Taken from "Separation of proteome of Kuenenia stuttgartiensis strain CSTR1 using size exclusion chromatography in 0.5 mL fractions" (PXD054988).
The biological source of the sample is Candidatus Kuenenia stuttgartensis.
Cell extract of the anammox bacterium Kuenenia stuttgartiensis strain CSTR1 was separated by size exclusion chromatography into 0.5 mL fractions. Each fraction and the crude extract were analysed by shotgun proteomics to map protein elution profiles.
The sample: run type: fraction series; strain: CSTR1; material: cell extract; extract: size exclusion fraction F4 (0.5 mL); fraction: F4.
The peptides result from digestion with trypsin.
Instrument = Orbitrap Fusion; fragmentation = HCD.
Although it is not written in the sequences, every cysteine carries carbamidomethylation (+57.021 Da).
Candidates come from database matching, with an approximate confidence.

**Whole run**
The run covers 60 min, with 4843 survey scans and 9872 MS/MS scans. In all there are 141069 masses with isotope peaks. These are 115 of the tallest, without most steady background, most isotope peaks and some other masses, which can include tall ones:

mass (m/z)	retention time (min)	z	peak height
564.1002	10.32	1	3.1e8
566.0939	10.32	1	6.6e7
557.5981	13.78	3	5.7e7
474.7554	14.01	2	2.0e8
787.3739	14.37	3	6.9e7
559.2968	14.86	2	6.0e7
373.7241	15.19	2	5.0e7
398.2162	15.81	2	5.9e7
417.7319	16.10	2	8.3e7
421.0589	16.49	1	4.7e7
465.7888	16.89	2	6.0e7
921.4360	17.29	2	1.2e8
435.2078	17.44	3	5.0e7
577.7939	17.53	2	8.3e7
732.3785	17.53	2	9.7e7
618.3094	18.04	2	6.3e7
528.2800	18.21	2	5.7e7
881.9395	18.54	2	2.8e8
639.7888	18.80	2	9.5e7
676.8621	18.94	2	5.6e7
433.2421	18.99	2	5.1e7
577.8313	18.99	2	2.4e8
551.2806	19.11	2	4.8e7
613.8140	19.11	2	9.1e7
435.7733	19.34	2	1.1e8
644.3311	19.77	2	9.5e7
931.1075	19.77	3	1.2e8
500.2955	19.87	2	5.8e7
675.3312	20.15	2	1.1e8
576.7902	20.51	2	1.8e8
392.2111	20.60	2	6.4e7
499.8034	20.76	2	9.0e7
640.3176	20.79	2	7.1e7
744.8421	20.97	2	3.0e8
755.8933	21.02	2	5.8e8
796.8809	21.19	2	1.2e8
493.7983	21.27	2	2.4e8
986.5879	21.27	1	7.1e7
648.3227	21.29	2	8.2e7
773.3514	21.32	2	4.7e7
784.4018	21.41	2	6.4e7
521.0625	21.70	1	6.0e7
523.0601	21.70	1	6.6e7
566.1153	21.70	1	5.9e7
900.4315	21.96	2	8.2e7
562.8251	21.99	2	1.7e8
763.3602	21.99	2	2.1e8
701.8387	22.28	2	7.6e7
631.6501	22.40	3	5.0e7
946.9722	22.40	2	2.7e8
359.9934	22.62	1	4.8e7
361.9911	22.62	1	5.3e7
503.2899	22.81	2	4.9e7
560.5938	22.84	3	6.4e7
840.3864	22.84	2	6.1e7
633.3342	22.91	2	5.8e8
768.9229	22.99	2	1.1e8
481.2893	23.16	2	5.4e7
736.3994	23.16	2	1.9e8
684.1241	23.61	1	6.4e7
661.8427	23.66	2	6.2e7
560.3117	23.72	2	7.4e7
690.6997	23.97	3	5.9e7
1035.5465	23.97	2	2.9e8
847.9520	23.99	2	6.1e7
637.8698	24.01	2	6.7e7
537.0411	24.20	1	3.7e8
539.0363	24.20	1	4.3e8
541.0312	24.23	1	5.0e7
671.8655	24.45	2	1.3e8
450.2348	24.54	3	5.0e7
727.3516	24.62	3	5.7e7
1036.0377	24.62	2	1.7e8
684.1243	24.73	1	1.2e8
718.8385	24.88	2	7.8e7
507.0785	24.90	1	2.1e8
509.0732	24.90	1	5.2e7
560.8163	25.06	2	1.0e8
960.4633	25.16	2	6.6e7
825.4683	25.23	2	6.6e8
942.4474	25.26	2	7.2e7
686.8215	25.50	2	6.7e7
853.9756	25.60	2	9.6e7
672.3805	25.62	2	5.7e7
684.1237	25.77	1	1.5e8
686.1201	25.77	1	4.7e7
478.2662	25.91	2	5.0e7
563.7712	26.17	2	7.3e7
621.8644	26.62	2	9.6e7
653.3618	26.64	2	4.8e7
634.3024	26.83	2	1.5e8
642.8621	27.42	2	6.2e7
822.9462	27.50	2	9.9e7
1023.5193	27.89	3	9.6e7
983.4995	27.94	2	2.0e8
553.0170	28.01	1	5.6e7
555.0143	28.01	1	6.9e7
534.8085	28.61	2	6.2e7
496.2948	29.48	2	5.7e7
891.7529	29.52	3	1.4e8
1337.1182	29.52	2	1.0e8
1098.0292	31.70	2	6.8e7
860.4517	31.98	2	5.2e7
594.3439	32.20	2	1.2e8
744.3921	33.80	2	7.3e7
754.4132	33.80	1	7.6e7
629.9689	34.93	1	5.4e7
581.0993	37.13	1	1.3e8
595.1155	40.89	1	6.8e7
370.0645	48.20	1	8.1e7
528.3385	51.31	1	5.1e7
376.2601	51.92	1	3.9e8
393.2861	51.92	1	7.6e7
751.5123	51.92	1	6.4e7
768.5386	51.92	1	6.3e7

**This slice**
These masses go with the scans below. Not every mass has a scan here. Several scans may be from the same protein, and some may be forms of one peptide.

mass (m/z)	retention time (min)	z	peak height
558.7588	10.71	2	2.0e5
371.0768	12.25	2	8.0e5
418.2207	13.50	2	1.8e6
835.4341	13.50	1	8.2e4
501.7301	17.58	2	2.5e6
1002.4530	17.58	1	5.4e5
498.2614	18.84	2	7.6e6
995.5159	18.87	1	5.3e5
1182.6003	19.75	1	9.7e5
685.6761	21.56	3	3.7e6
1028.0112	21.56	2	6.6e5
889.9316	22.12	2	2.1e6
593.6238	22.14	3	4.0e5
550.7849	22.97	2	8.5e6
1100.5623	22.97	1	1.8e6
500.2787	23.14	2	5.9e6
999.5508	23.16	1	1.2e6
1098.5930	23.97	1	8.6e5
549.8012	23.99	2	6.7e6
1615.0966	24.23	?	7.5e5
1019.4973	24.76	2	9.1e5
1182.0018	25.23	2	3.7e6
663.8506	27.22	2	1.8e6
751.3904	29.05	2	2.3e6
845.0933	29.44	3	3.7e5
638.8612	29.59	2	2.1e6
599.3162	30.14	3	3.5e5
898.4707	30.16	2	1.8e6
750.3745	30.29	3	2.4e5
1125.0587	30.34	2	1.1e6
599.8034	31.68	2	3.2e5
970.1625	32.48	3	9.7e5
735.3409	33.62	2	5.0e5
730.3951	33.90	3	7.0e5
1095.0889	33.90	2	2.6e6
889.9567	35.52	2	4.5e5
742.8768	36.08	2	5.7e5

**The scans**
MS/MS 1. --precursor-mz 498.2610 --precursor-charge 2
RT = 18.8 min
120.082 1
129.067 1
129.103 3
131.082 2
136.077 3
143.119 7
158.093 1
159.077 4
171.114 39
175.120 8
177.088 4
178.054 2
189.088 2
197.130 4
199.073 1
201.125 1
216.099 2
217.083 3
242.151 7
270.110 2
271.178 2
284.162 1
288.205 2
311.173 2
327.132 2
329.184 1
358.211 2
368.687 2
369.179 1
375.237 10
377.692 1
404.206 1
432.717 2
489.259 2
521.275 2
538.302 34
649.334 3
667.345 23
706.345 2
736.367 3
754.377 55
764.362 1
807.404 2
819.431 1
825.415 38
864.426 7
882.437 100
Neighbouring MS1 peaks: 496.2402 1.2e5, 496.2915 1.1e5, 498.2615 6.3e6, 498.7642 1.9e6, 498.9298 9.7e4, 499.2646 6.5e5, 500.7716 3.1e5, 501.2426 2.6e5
Potential peptides:
1. LGASEYSLR [near certain]
Fragment assignments: 175.120 y1, 288.205 y2, 375.237 y3, 538.302 y4, 667.345 y5, 754.377 y6, 377.692 y6(2+), 825.415 y7, 882.437 y8, 171.114 b2, 242.151 b3, 329.184 b4, 158.093 y1-NH3, 271.178 y2-NH3, 358.211 y3-NH3, 521.275 y4-NH3, 649.334 y5-H2O, 736.367 y6-H2O, 368.687 y6-H2O(2+), 369.179 y6-NH3(2+), 807.404 y7-H2O, 404.206 y7-H2O(2+), 864.426 y8-H2O, 432.717 y8-H2O(2+), 311.173 b4-H2O, 143.119 a2, 489.259 parent-H2O(2+), 129.067 int GA, 131.082 int AS-CO, 159.077 int AS, 189.088 int SE-CO, 199.073 int SE-H2O, 201.125 int SL, 216.099 int GAS, 217.083 int SE, 136.077 imm. Y

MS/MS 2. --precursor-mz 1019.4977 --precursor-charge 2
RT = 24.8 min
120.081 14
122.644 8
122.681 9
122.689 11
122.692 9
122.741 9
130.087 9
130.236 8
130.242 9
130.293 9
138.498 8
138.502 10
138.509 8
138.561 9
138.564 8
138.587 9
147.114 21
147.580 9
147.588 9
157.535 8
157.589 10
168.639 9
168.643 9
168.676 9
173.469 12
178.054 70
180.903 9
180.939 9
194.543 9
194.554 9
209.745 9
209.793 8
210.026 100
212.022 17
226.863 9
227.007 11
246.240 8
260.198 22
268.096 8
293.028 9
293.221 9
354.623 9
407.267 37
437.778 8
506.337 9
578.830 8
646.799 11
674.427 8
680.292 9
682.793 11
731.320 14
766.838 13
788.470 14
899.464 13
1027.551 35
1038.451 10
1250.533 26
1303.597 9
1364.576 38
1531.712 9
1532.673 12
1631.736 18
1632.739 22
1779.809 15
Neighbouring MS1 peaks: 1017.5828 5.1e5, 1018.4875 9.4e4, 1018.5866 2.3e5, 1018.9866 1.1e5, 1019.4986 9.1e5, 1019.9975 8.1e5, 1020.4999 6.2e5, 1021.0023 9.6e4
Potential peptides:
1. (-17.03)-QEPVNESDRPDNPAVFIK [near certain]
Fragment assignments: 147.114 y1, 260.198 y2, 407.267 y3, 506.337 y4, 674.427 y6, 788.470 y7, 578.830 y10(2+), 899.464 y16(2+), 680.292 b6, 1038.451 b9, 1250.533 b11, 1364.576 b12, 682.793 b12(2+), 731.320 b13(2+), 1532.673 b14, 766.838 b14(2+), 1631.736 b15, 130.087 y1-NH3, 120.081 imm. F, 1632.739 b15 13C

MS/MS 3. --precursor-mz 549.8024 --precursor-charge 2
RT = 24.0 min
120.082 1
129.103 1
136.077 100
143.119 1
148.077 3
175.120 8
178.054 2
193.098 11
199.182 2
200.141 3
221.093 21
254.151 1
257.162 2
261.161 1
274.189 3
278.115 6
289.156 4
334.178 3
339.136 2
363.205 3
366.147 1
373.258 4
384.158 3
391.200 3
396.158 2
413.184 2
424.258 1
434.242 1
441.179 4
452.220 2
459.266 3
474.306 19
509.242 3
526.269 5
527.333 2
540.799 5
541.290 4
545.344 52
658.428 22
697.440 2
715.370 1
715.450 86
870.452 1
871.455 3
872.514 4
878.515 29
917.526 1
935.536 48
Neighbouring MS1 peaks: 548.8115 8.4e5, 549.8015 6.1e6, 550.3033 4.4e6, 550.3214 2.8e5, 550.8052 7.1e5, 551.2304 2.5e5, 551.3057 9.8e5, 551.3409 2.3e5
Potential peptides:
1. YGYGLATVVR [near certain]
Fragment assignments: 175.120 y1, 274.189 y2, 373.258 y3, 474.306 y4, 545.344 y5, 658.428 y6, 715.450 y7, 878.515 y8, 935.536 y9, 221.093 b2, 384.158 b3, 441.179 b4, 257.162 y2-NH3, 527.333 y5-H2O, 697.440 y7-H2O, 917.526 y9-H2O, 459.266 y9-H2O(2+), 366.147 b3-H2O, 193.098 a2, 413.184 a4, 540.799 parent-H2O(2+), 541.290 parent-NH3(2+), 278.115 int GYG, 334.178 int YGL, 391.200 int GYGL, 136.077 imm. Y

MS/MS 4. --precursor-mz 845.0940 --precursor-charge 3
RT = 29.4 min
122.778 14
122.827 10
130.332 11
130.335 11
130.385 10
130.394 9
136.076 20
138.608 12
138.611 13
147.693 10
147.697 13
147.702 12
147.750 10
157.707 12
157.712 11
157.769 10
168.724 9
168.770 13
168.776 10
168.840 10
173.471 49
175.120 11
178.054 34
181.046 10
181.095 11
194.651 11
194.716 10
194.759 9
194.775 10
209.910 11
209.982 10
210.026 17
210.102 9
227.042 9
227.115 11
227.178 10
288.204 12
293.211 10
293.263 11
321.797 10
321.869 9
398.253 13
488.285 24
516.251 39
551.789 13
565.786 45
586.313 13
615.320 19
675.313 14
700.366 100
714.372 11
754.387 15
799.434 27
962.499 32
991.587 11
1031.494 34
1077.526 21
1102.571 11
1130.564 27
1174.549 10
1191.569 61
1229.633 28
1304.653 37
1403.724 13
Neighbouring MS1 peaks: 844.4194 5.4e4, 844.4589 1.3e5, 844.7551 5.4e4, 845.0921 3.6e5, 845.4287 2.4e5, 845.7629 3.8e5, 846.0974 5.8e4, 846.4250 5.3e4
Potential peptides:
1. QRIPGSDYNVVINDYVPDAELR [near certain]
Fragment assignments: 175.120 y1, 288.204 y2, 488.285 y4, 700.366 y6, 799.434 y7, 962.499 y8, 1077.526 y9, 1191.569 y10, 1304.653 y11, 1403.724 y12, 398.253 b3, 754.387 b7, 1031.494 b9, 516.251 b9(2+), 1130.564 b10, 565.786 b10(2+), 1229.633 b11, 615.320 b11(2+), 1174.549 y10-NH3, 1102.571 a10, 136.076 imm. Y

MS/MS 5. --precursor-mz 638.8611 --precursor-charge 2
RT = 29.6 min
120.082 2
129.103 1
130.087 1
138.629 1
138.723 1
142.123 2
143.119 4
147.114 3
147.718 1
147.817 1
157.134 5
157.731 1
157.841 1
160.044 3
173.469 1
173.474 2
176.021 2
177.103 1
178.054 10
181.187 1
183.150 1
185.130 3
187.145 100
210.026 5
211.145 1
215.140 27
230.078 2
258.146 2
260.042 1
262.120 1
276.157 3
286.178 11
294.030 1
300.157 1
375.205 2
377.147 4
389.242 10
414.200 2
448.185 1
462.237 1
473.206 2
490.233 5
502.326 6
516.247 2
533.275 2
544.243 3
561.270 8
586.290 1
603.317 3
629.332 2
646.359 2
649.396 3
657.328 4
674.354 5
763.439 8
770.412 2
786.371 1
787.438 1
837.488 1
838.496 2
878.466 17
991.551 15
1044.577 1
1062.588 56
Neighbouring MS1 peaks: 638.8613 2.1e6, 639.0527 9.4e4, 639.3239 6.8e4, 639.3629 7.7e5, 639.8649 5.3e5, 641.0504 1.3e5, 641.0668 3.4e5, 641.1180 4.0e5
Potential peptides:
1. TIALDNFILEK [near certain]
Fragment assignments: 147.114 y1, 276.157 y2, 389.242 y3, 502.326 y4, 649.396 y5, 763.439 y6, 878.466 y7, 991.551 y8, 1062.588 y9, 215.140 b2, 286.178 b3, 129.103 y1-H2O, 130.087 y1-NH3, 258.146 y2-H2O, 1044.577 y9-H2O, 187.145 a2, 157.134 int IA-CO, 185.130 int IA, 230.078 int DN, 262.120 int NF, 300.157 int ALD, 375.205 int NFI, 377.147 int DNF, 414.200 int ALDN, 490.233 int LDNF, 120.082 imm. F

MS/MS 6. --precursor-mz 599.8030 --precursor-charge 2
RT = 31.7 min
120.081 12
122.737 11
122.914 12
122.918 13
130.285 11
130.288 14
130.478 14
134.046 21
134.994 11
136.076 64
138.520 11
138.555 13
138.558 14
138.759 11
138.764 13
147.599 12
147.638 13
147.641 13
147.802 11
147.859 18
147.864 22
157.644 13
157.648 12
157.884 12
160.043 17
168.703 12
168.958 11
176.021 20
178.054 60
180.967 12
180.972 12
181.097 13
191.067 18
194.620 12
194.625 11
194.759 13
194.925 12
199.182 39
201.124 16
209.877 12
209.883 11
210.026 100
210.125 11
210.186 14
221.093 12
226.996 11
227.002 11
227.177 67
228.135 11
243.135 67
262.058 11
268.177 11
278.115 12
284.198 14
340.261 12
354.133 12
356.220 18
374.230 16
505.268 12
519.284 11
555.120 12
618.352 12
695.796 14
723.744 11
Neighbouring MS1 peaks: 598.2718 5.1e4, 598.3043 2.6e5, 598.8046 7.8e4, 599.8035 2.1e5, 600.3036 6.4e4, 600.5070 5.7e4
Potential peptides:
1. ILEYVLNYGD [near certain]
Fragment assignments: 134.046 y1, 191.067 y2, 354.133 y3, 227.177 b2, 356.220 b3, 519.284 b4, 618.352 b5, 199.182 a2, 505.268 int LEYV, 136.076 imm. Y

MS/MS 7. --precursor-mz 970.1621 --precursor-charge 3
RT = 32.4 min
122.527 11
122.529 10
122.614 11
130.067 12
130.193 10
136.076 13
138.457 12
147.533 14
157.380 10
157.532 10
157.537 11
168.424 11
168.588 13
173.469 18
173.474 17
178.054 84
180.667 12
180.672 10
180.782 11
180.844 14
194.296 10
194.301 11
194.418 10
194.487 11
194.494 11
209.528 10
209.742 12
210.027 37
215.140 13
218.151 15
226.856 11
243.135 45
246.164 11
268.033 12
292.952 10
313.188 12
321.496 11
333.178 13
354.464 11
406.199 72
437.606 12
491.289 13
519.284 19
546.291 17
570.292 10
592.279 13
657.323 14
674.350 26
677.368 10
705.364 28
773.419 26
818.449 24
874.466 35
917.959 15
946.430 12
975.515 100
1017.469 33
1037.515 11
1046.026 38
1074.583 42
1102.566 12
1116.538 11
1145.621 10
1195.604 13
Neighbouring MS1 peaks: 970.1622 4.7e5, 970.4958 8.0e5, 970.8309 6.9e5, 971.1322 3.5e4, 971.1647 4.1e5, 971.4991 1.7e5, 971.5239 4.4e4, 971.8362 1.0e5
Potential peptides:
1. LEYIWLPSKQEFDNAVTTVQNVDAK [near certain]
Fragment assignments: 218.151 y2, 333.178 y3, 546.291 y5, 674.350 y6, 773.419 y7, 874.466 y8, 975.515 y9, 1074.583 y10, 1145.621 y11, 1046.026 y19(2+), 1102.566 y20(2+), 1195.604 y21(2+), 243.135 b2, 406.199 b3, 519.284 b4, 705.364 b5, 818.449 b6, 917.959 b15(2+), 657.323 y6-NH3, 1037.515 y19-NH3(2+), 215.140 a2, 491.289 a4, 677.368 a5, 313.188 int PSK, 570.292 int PSKQE, 592.279 int EYIW, 136.076 imm. Y

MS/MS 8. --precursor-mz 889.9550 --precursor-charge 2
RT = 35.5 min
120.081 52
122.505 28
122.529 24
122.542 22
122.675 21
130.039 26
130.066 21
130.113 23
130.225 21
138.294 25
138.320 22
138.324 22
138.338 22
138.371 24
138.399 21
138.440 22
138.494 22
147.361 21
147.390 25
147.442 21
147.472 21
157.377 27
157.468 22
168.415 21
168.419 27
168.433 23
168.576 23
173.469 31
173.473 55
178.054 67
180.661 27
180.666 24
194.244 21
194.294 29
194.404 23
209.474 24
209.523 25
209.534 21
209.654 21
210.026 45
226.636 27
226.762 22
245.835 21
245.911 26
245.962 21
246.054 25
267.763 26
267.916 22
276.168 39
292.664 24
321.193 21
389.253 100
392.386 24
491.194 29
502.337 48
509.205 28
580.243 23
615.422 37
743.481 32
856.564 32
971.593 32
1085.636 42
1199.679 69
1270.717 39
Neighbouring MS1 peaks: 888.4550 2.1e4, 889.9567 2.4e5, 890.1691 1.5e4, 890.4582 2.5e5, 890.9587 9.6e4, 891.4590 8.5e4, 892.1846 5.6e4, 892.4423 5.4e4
Potential peptides:
1. (-17.03)-QYSFANNDLQLIITR [near certain]
Fragment assignments: 276.168 y2, 389.253 y3, 502.337 y4, 615.422 y5, 743.481 y6, 856.564 y7, 971.593 y8, 1085.636 y9, 1199.679 y10, 1270.717 y11, 509.205 b4, 580.243 b5, 491.194 b4-H2O, 120.081 imm. F

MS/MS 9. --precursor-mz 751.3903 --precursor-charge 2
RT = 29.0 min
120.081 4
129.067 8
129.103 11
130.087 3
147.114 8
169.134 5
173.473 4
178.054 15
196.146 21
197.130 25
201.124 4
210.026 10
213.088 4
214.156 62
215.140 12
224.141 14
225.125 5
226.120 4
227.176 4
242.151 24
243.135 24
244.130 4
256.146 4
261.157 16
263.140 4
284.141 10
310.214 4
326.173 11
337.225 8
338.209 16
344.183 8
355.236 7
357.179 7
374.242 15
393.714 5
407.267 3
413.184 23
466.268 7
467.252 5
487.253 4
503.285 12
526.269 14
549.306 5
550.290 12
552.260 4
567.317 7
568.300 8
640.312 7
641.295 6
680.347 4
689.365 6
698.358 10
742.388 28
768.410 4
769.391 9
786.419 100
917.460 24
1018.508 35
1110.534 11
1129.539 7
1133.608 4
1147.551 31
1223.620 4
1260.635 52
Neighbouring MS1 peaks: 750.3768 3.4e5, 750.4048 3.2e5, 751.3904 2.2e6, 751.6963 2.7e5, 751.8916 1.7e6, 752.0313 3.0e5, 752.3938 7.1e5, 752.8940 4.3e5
Potential peptides:
1. QILETMPWELNK [near certain]
Fragment assignments: 147.114 y1, 261.157 y2, 374.242 y3, 503.285 y4, 689.365 y5, 786.419 y6, 393.714 y6(2+), 917.460 y7, 1018.508 y8, 1147.551 y9, 1260.635 y10, 242.151 b2, 355.236 b3, 129.103 y1-H2O, 130.087 y1-NH3, 244.130 y2-NH3, 768.410 y6-H2O, 769.391 y6-NH3, 1129.539 y9-H2O, 224.141 b2-H2O, 225.125 b2-NH3, 337.225 b3-H2O, 338.209 b3-NH3, 466.268 b4-H2O, 467.252 b4-NH3, 567.317 b5-H2O, 568.300 b5-NH3, 698.358 b6-H2O, 1110.534 b9-H2O, 1223.620 b10-H2O, 214.156 a2, 742.388 parent-H2O(2+), 215.140 int LE-CO, 227.176 int IL, 243.135 int LE, 256.146 int PW-CO, 284.141 int PW, 326.173 int LET-H2O, 344.183 int LET, 357.179 int ELN, 413.184 int PWE, 526.269 int PWEL, 640.312 int PWELN

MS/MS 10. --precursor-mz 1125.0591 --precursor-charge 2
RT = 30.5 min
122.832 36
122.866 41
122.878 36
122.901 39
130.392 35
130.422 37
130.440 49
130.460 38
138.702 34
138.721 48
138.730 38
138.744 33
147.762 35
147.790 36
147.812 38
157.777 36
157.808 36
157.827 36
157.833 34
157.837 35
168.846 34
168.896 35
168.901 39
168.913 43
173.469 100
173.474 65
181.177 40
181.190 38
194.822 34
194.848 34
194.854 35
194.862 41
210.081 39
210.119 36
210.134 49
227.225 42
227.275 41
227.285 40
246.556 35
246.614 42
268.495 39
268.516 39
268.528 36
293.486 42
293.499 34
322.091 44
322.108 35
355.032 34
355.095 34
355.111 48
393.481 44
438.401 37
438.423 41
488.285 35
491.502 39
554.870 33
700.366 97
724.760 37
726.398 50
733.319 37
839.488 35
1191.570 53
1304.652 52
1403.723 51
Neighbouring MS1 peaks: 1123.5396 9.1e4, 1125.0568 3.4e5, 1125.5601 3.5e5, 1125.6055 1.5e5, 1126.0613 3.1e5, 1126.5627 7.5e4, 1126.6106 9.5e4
Compared with scan 4, this peptide measures about 284.16 Da lighter. Recurring here: that scan's y4, y6, y10, y11 and y12.
Potential peptides:
1. IPGSDYNVVINDYVPDAELR [very likely]
Fragment assignments: 488.285 y4, 700.366 y6, 1191.570 y10, 1304.652 y11, 1403.723 y12

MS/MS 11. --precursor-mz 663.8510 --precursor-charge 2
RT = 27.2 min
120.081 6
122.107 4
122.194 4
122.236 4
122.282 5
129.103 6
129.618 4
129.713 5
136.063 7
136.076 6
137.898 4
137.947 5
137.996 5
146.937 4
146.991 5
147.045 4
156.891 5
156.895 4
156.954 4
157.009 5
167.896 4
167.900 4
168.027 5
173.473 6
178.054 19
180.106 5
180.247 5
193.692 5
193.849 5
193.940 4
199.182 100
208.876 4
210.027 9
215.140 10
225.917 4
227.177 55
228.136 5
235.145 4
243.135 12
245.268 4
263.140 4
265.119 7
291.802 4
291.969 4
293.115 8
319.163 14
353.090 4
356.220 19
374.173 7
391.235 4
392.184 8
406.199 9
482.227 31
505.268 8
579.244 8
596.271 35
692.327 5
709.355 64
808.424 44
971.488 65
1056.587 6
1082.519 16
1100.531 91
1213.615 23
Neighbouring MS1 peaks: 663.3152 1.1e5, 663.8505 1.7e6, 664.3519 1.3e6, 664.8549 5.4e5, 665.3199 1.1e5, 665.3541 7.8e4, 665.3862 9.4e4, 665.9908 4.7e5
Compared with scan 6, the neutral mass is about 128.10 Da heavier. Shared peaks include scan 6's b2 and b3. Shifted by that mass: that scan's y2 to 319.163 (y3 here), y3 to 482.227 (y4 here).
Potential peptides:
1. ILEYVLNYGDK [near certain]
Fragment assignments: 319.163 y3, 482.227 y4, 596.271 y5, 709.355 y6, 808.424 y7, 971.488 y8, 1100.531 y9, 1213.615 y10, 227.177 b2, 356.220 b3, 129.103 y1-H2O, 579.244 y5-NH3, 692.327 y6-NH3, 1082.519 y9-H2O, 199.182 a2, 215.140 int LE-CO, 228.136 int LN, 235.145 int YV-CO, 243.135 int LE, 263.140 int YV, 265.119 int EY-CO, 293.115 int EY, 374.173 int EYV-H2O, 392.184 int EYV, 406.199 int LEY, 505.268 int LEYV, 136.076 imm. Y

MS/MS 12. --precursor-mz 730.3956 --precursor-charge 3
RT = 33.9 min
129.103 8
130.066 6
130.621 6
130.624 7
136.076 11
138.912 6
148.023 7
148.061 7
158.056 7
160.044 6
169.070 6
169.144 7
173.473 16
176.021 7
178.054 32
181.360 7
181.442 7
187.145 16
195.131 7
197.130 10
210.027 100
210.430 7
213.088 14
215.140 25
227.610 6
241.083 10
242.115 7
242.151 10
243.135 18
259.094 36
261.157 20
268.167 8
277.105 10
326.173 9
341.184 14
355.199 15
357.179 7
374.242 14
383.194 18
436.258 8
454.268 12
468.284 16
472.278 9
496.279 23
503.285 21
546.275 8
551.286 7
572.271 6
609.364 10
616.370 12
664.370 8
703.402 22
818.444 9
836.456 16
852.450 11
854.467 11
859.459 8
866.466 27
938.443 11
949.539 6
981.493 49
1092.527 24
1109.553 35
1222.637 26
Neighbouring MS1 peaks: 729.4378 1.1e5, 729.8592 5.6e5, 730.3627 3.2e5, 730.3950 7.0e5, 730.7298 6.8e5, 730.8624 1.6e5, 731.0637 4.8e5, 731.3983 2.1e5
Potential peptides:
1. ITASVPDLGILQDYSLELNK [near certain]
Fragment assignments: 261.157 y2, 374.242 y3, 503.285 y4, 616.370 y5, 703.402 y6, 866.466 y7, 981.493 y8, 1109.553 y9, 1222.637 y10, 859.459 y15(2+), 215.140 b2, 472.278 b5, 854.467 b9, 129.103 y1-H2O, 1092.527 y9-NH3, 546.275 y9-H2O(2+), 197.130 b2-H2O, 268.167 b3-H2O, 355.199 b4-H2O, 454.268 b5-H2O, 836.456 b9-H2O, 949.539 b10-H2O, 187.145 a2, 213.088 int PD, 242.151 int LQ, 243.135 int LE, 326.173 int PDL, 357.179 int LQD, 383.194 int PDLG, 496.279 int PDLGI, 609.364 int PDLGIL, 136.076 imm. Y

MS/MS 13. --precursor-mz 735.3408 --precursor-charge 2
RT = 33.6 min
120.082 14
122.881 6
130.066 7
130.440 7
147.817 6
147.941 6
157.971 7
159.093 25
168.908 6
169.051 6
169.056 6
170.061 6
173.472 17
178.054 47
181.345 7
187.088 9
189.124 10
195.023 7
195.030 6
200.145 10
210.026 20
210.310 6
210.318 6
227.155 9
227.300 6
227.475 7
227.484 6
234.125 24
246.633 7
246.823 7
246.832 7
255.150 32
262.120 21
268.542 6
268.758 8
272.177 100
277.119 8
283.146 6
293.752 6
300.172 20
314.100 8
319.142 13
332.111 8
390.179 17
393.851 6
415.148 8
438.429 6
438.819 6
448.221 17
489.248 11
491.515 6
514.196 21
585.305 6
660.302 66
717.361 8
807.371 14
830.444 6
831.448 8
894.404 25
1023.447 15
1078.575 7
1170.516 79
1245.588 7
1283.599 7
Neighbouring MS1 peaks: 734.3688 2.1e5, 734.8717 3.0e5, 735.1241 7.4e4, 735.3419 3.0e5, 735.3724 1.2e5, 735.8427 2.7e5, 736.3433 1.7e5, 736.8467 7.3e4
Potential peptides:
1. WIFESFPDWDK [near certain]
Fragment assignments: 448.221 y3, 660.302 y5, 807.371 y6, 894.404 y7, 1023.447 y8, 1170.516 y9, 1283.599 y10, 300.172 b2, 272.177 a2, 277.119 int FE, 514.196 int PDWD, 120.082 imm. F, 159.093 imm. W

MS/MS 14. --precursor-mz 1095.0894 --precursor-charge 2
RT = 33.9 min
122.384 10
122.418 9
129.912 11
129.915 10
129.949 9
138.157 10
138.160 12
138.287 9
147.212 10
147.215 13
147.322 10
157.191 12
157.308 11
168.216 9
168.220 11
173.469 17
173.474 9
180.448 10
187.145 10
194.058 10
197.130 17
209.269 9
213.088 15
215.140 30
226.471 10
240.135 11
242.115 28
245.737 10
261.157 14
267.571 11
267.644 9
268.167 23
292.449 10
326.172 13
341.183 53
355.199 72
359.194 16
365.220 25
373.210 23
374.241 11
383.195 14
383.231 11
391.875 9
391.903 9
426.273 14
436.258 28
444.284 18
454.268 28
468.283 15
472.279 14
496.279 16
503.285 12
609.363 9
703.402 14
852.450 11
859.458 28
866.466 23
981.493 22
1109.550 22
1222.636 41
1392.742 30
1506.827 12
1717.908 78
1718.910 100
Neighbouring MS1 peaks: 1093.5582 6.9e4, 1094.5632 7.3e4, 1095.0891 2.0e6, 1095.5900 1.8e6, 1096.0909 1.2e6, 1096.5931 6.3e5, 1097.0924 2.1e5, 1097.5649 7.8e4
Same neutral mass as scan 12, at another charge and at about the same time. Recurring here: scan 12's y3, y4, y6, y7, y8, y9, y10 and y15(2+).
Potential peptides:
1. ITASVPDLGILQDYSLELNK [near certain]
Fragment assignments: 261.157 y2, 374.241 y3, 503.285 y4, 703.402 y6, 866.466 y7, 981.493 y8, 1109.550 y9, 1222.636 y10, 1392.742 y12, 1717.908 y15, 859.458 y15(2+), 215.140 b2, 373.210 b4, 472.279 b5, 197.130 b2-H2O, 268.167 b3-H2O, 355.199 b4-H2O, 454.268 b5-H2O, 187.145 a2, 444.284 a5, 213.088 int PD, 326.172 int PDL, 359.194 int TASV, 383.195 int PDLG, 496.279 int PDLGI, 609.363 int PDLGIL, 1718.910 y15 13C

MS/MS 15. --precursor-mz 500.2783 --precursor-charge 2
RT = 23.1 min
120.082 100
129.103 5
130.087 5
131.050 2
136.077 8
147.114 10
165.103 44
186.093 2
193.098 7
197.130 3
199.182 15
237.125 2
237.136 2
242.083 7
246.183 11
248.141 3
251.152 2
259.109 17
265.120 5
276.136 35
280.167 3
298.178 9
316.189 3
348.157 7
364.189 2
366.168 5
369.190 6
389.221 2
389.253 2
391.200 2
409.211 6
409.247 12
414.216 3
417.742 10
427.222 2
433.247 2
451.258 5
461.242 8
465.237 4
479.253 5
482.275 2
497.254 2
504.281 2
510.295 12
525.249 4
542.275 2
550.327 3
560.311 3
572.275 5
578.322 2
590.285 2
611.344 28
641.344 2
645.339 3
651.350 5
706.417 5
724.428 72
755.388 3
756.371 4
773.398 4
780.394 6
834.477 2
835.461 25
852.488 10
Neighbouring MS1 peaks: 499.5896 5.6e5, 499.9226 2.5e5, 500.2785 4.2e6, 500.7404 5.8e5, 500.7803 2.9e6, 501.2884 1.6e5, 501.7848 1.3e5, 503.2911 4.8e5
Potential peptides:
1. FQLTTYVK [near certain]
Fragment assignments: 147.114 y1, 246.183 y2, 409.247 y3, 510.295 y4, 611.344 y5, 724.428 y6, 852.488 y7, 276.136 b2, 389.221 b3, 129.103 y1-H2O, 130.087 y1-NH3, 706.417 y6-H2O, 834.477 y7-H2O, 835.461 y7-NH3, 417.742 y7-H2O(2+), 259.109 b2-NH3, 248.141 a2, 237.125 int TY-CO, 265.120 int TY, 298.178 int LTT-H2O, 316.189 int LTT, 348.157 int TTY-H2O, 364.189 int TYV, 366.168 int TTY, 465.237 int TTYV, 479.253 int LTTY, 120.082 imm. F, 136.077 imm. Y

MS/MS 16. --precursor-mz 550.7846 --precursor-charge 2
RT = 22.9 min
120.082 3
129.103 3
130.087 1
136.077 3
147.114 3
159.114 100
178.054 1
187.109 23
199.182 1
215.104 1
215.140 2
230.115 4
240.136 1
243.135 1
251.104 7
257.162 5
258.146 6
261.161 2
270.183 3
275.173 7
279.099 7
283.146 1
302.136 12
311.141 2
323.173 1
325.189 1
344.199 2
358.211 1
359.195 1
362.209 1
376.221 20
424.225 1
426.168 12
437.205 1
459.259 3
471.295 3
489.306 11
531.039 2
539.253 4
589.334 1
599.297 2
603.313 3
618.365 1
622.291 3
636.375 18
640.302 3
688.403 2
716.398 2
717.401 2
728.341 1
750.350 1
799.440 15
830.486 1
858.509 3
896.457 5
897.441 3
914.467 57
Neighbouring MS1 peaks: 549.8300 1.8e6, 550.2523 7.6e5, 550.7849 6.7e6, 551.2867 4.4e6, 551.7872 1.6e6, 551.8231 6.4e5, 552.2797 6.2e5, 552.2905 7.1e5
Potential peptides:
1. SVDYFLTQK [near certain]
Fragment assignments: 147.114 y1, 275.173 y2, 376.221 y3, 489.306 y4, 636.375 y5, 799.440 y6, 914.467 y7, 187.109 b2, 302.136 b3, 129.103 y1-H2O, 130.087 y1-NH3, 257.162 y2-H2O, 258.146 y2-NH3, 358.211 y3-H2O, 359.195 y3-NH3, 471.295 y4-H2O, 618.365 y5-H2O, 896.457 y7-H2O, 897.441 y7-NH3, 159.114 a2, 215.104 int VD, 215.140 int LT, 230.115 int TQ, 251.104 int DY-CO, 261.161 int FL, 279.099 int DY, 283.146 int YF-CO, 311.141 int YF, 344.199 int FLT-H2O, 362.209 int FLT, 424.225 int YFL, 426.168 int DYF, 539.253 int DYFL, 120.082 imm. F, 136.077 imm. Y

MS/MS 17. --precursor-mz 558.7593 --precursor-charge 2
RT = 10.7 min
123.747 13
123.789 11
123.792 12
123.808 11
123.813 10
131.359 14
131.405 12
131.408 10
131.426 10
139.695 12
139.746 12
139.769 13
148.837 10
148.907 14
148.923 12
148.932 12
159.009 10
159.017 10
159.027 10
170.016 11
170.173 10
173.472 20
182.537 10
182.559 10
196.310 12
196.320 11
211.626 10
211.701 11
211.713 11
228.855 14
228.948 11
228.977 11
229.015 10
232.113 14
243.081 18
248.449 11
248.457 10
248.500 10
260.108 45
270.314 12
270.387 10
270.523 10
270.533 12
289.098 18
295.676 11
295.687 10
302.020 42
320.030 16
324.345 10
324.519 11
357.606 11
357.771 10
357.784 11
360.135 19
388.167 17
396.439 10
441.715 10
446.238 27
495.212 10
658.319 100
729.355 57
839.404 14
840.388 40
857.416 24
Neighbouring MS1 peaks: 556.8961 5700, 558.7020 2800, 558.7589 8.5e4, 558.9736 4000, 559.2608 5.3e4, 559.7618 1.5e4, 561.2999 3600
Potential peptides:
1. VCQAPDGNQK [very likely]
Fragment assignments: 446.238 y4, 658.319 y6, 729.355 y7, 857.416 y8, 260.108 b2, 388.167 b3, 839.404 y8-H2O, 840.388 y8-NH3, 232.113 a2, 360.135 int CQA

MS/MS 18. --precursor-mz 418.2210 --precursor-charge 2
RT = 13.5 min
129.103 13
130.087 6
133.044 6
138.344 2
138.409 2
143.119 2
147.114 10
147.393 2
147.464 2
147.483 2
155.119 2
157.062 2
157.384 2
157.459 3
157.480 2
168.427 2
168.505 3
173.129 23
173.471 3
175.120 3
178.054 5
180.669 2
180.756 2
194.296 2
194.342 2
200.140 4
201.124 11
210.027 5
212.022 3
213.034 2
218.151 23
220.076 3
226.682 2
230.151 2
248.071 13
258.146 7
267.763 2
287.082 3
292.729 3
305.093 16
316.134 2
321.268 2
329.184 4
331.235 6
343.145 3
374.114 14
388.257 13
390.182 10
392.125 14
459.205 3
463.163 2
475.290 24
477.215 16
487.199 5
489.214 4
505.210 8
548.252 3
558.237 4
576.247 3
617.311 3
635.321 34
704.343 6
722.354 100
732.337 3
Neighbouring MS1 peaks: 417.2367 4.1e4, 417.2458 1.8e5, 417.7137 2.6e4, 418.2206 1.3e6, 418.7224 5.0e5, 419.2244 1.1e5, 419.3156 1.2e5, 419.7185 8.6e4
Potential peptides:
1. ISCSGIAK [near certain]
Fragment assignments: 147.114 y1, 218.151 y2, 331.235 y3, 388.257 y4, 475.290 y5, 635.321 y6, 722.354 y7, 201.124 b2, 505.210 b5, 129.103 y1-H2O, 130.087 y1-NH3, 200.140 y2-H2O, 617.311 y6-H2O, 704.343 y7-H2O, 343.145 b3-H2O, 487.199 b5-H2O, 173.129 a2, 477.215 a5, 220.076 int SC-CO, 248.071 int SC, 258.146 int SGI, 287.082 int CSG-H2O, 305.093 int CSG, 329.184 int SGIA, 392.125 int SCSG, 133.044 imm. C(cam)

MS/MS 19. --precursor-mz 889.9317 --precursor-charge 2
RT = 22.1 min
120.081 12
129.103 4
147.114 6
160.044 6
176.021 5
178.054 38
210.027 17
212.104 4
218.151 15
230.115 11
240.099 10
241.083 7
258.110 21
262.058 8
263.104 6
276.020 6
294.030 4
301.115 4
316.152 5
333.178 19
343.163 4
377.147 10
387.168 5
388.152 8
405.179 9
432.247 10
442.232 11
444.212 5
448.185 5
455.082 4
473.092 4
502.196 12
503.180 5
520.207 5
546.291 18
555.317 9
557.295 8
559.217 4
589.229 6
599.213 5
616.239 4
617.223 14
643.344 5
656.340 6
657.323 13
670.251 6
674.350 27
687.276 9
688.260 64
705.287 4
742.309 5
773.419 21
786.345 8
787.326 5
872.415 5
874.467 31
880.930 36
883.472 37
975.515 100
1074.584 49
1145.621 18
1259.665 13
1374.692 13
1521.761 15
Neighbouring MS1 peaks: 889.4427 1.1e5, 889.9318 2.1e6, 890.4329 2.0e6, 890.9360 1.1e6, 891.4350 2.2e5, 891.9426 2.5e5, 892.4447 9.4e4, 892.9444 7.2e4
Relative to scan 7, this peptide measures about 1129.62 Da lighter. Shared peaks include that scan's y3, y5, y6, y7, y8, y9, y10 and y11.
Potential peptides:
1. QEFDNAVTTVQNVDAK [near certain]
Fragment assignments: 147.114 y1, 218.151 y2, 333.178 y3, 432.247 y4, 546.291 y5, 674.350 y6, 773.419 y7, 874.467 y8, 975.515 y9, 1074.584 y10, 1145.621 y11, 1259.665 y12, 1374.692 y13, 1521.761 y14, 258.110 b2, 405.179 b3, 520.207 b4, 705.287 b6, 129.103 y1-H2O, 316.152 y3-NH3, 656.340 y6-H2O, 657.323 y6-NH3, 240.099 b2-H2O, 241.083 b2-NH3, 387.168 b3-H2O, 388.152 b3-NH3, 502.196 b4-H2O, 503.180 b4-NH3, 616.239 b5-H2O, 617.223 b5-NH3, 687.276 b6-H2O, 688.260 b6-NH3, 786.345 b7-H2O, 787.326 b7-NH3, 230.115 a2, 880.930 parent-H2O(2+), 263.104 int FD, 301.115 int DNA, 377.147 int FDN, 448.185 int FDNA, 120.081 imm. F

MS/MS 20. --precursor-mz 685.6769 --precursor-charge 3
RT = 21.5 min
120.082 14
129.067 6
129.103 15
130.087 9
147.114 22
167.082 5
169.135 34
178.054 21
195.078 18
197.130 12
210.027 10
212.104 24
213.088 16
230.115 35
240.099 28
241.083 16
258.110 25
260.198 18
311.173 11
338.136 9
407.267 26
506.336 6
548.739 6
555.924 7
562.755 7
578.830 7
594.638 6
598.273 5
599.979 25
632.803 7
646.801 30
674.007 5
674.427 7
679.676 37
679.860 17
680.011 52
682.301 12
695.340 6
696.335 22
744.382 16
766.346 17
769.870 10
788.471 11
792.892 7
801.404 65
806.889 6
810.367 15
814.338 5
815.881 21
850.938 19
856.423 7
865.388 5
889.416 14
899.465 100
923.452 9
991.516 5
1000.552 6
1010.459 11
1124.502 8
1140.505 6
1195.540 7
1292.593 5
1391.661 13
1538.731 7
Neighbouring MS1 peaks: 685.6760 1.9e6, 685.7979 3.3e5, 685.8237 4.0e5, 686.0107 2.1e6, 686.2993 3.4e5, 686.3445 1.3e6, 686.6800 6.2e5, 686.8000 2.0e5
Compared with scan 2, the neutral mass is about 17.03 Da heavier. The peaks in common include scan 2's y1, y2, y3, y4, y6, y7, y10(2+) and y16(2+).
Potential peptides:
1. QEPVNESDRPDNPAVFIK [near certain]
Fragment assignments: 147.114 y1, 260.198 y2, 407.267 y3, 506.336 y4, 674.427 y6, 788.471 y7, 1000.552 y9, 578.830 y10(2+), 679.860 y12(2+), 744.382 y13(2+), 801.404 y14(2+), 850.938 y15(2+), 899.465 y16(2+), 599.979 y16(3+), 258.110 b2, 129.103 y1-H2O, 130.087 y1-NH3, 792.892 y14-NH3(2+), 240.099 b2-H2O, 241.083 b2-NH3, 338.136 b3-NH3, 766.346 b7-H2O, 682.301 b12-H2O(2+), 815.881 b15-H2O(2+), 889.416 b16-H2O(2+), 230.115 a2, 679.676 parent-H2O(3+), 680.011 parent-NH3(3+), 169.135 int PV-CO, 197.130 int PV, 212.104 int NP, 213.088 int PD, 311.173 int PVN, 120.082 imm. F

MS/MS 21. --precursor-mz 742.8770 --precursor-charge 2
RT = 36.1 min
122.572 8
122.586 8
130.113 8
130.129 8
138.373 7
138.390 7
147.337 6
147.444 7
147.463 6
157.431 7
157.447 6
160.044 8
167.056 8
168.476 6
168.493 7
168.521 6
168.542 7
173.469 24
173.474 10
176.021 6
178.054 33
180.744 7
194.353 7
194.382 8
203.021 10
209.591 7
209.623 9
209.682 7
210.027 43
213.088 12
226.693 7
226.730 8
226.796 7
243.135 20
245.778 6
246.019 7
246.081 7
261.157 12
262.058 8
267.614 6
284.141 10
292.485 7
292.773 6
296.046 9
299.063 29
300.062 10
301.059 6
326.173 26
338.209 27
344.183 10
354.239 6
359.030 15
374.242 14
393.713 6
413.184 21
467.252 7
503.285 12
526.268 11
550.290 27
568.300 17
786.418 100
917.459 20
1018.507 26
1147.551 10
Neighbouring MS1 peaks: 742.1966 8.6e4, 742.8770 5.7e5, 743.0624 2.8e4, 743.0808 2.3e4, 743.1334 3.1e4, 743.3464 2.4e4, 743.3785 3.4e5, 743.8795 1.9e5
Against scan 9, this peptide measures about 17.03 Da lighter. The peaks in common include scan 9's y2, y3, y4, y6, y6(2+), y7, y8 and y9. Moved by the same mass: that scan's b3 to 338.209.
Potential peptides:
1. (-17.03)-QILETMPWELNK [near certain]
Fragment assignments: 261.157 y2, 374.242 y3, 503.285 y4, 786.418 y6, 393.713 y6(2+), 917.459 y7, 1018.507 y8, 1147.551 y9, 338.209 b3, 467.252 b4, 568.300 b5, 550.290 b5-H2O, 326.173 int LET-H2O, 344.183 int LET, 413.184 int PWE, 526.268 int PWEL

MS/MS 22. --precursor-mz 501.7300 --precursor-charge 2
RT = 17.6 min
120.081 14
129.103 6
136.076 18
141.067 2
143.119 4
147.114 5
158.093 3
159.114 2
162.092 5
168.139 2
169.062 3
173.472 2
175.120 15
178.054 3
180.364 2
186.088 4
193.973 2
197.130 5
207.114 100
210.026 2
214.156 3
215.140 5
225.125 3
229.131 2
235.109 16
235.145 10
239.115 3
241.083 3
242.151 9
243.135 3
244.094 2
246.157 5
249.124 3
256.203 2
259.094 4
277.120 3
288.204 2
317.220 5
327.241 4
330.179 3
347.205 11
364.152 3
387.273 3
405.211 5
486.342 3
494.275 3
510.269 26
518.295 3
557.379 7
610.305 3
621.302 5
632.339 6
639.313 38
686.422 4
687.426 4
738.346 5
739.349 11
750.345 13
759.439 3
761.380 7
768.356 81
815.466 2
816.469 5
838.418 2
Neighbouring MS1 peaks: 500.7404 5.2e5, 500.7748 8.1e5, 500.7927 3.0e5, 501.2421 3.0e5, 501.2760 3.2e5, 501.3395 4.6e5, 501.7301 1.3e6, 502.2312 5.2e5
Potential peptides:
1. SFEEYTAR [near certain]
Fragment assignments: 175.120 y1, 246.157 y2, 347.205 y3, 510.269 y4, 639.313 y5, 768.356 y6, 235.109 b2, 364.152 b3, 158.093 y1-NH3, 229.131 y2-NH3, 330.179 y3-NH3, 621.302 y5-H2O, 750.345 y6-H2O, 207.114 a2, 241.083 int EE-H2O, 249.124 int FE-CO, 259.094 int EE, 277.120 int FE, 120.081 imm. F, 136.076 imm. Y

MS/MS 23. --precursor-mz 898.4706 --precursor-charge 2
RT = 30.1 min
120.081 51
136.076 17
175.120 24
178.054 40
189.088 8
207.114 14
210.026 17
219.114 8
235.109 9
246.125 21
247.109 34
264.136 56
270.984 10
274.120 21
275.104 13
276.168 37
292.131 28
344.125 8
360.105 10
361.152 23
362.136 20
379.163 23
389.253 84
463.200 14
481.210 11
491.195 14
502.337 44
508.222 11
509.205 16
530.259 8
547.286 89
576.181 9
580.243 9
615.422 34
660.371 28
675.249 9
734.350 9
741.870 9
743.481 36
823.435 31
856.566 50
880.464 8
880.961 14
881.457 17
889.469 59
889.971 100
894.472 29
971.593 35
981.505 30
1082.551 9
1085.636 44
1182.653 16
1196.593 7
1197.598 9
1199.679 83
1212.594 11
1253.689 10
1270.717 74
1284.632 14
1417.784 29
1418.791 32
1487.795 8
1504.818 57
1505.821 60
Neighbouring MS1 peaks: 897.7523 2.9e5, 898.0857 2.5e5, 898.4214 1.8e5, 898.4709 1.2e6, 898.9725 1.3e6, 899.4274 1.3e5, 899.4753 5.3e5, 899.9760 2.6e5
Compared with scan 8, the neutral mass is about 17.03 Da heavier. Recurring here: scan 8's y4, y5, y6, y7, y8, y9, y10 and y11.
Potential peptides:
1. QYSFANNDLQLIITR [near certain]
Fragment assignments: 175.120 y1, 276.168 y2, 389.253 y3, 502.337 y4, 615.422 y5, 743.481 y6, 856.566 y7, 971.593 y8, 1085.636 y9, 1199.679 y10, 1270.717 y11, 1417.784 y12, 1504.818 y13, 292.131 b2, 379.163 b3, 1182.653 y10-NH3, 1253.689 y11-NH3, 1487.795 y13-NH3, 274.120 b2-H2O, 275.104 b2-NH3, 361.152 b3-H2O, 362.136 b3-NH3, 508.222 b4-H2O, 509.205 b4-NH3, 580.243 b5-NH3, 264.136 a2, 889.469 parent-H2O(2+), 207.114 int SF-CO, 219.114 int FA, 235.109 int SF, 120.081 imm. F, 136.076 imm. Y, 889.971 parent-H2O(2+) 13C, 1418.791 y12 13C, 1505.821 y13 13C

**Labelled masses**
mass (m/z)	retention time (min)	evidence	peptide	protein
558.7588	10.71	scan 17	VCQAPDGNQK	resB
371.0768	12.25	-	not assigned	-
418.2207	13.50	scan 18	ISCSGIAK	resB
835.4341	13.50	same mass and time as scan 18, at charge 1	ISCSGIAK	resB
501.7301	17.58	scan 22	SFEEYTAR	resB
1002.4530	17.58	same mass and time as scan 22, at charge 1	SFEEYTAR	resB
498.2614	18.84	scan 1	LGASEYSLR	resB
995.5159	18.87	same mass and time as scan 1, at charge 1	LGASEYSLR	resB
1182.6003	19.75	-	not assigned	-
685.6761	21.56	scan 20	QEPVNESDRPDNPAVFIK	resB
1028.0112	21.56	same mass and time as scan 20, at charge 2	QEPVNESDRPDNPAVFIK	resB
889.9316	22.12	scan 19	QEFDNAVTTVQNVDAK	resB
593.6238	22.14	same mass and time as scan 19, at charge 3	QEFDNAVTTVQNVDAK	resB
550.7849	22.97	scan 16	SVDYFLTQK	resB
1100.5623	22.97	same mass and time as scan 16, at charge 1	SVDYFLTQK	resB
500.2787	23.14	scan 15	FQLTTYVK	resB
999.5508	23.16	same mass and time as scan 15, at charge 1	FQLTTYVK	resB
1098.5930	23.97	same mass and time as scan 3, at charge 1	YGYGLATVVR	resB
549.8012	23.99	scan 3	YGYGLATVVR	resB
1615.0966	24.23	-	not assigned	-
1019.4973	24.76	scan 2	(-17.03)-QEPVNESDRPDNPAVFIK	resB
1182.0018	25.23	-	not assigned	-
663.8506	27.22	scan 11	ILEYVLNYGDK	resB
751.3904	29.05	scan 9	QILETMPWELNK	resB
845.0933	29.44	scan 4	QRIPGSDYNVVINDYVPDAELR	resB
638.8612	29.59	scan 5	TIALDNFILEK	resB
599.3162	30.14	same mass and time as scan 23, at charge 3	QYSFANNDLQLIITR	resB
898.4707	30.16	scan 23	QYSFANNDLQLIITR	resB
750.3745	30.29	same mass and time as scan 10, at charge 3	IPGSDYNVVINDYVPDAELR	resB
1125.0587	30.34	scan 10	IPGSDYNVVINDYVPDAELR	resB
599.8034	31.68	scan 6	ILEYVLNYGD	resB
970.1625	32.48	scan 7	LEYIWLPSKQEFDNAVTTVQNVDAK	resB
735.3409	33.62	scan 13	WIFESFPDWDK	resB
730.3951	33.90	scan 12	ITASVPDLGILQDYSLELNK	resB
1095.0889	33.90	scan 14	ITASVPDLGILQDYSLELNK	resB
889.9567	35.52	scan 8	(-17.03)-QYSFANNDLQLIITR	resB
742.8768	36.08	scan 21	(-17.03)-QILETMPWELNK	resB

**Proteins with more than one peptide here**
- Scans 1, 2, 3, 4, 5, 6, 7, 8, 9, 10, 11, 12, 13, 14, 15, 16, 17, 18, 19, 20, 21, 22 and 23: 19 peptides of Putative ResB-like c-type cytochrome synthesis protein (resB, A0A6G7GKN6, Kuenenia stuttgartiensis). These scans cover residues 70-87, 161-169, 186-196, 201-208, 224-263, 293-337, 341-360, 387-397, 408-415, 425-434 and 442-468 of its 629 residues.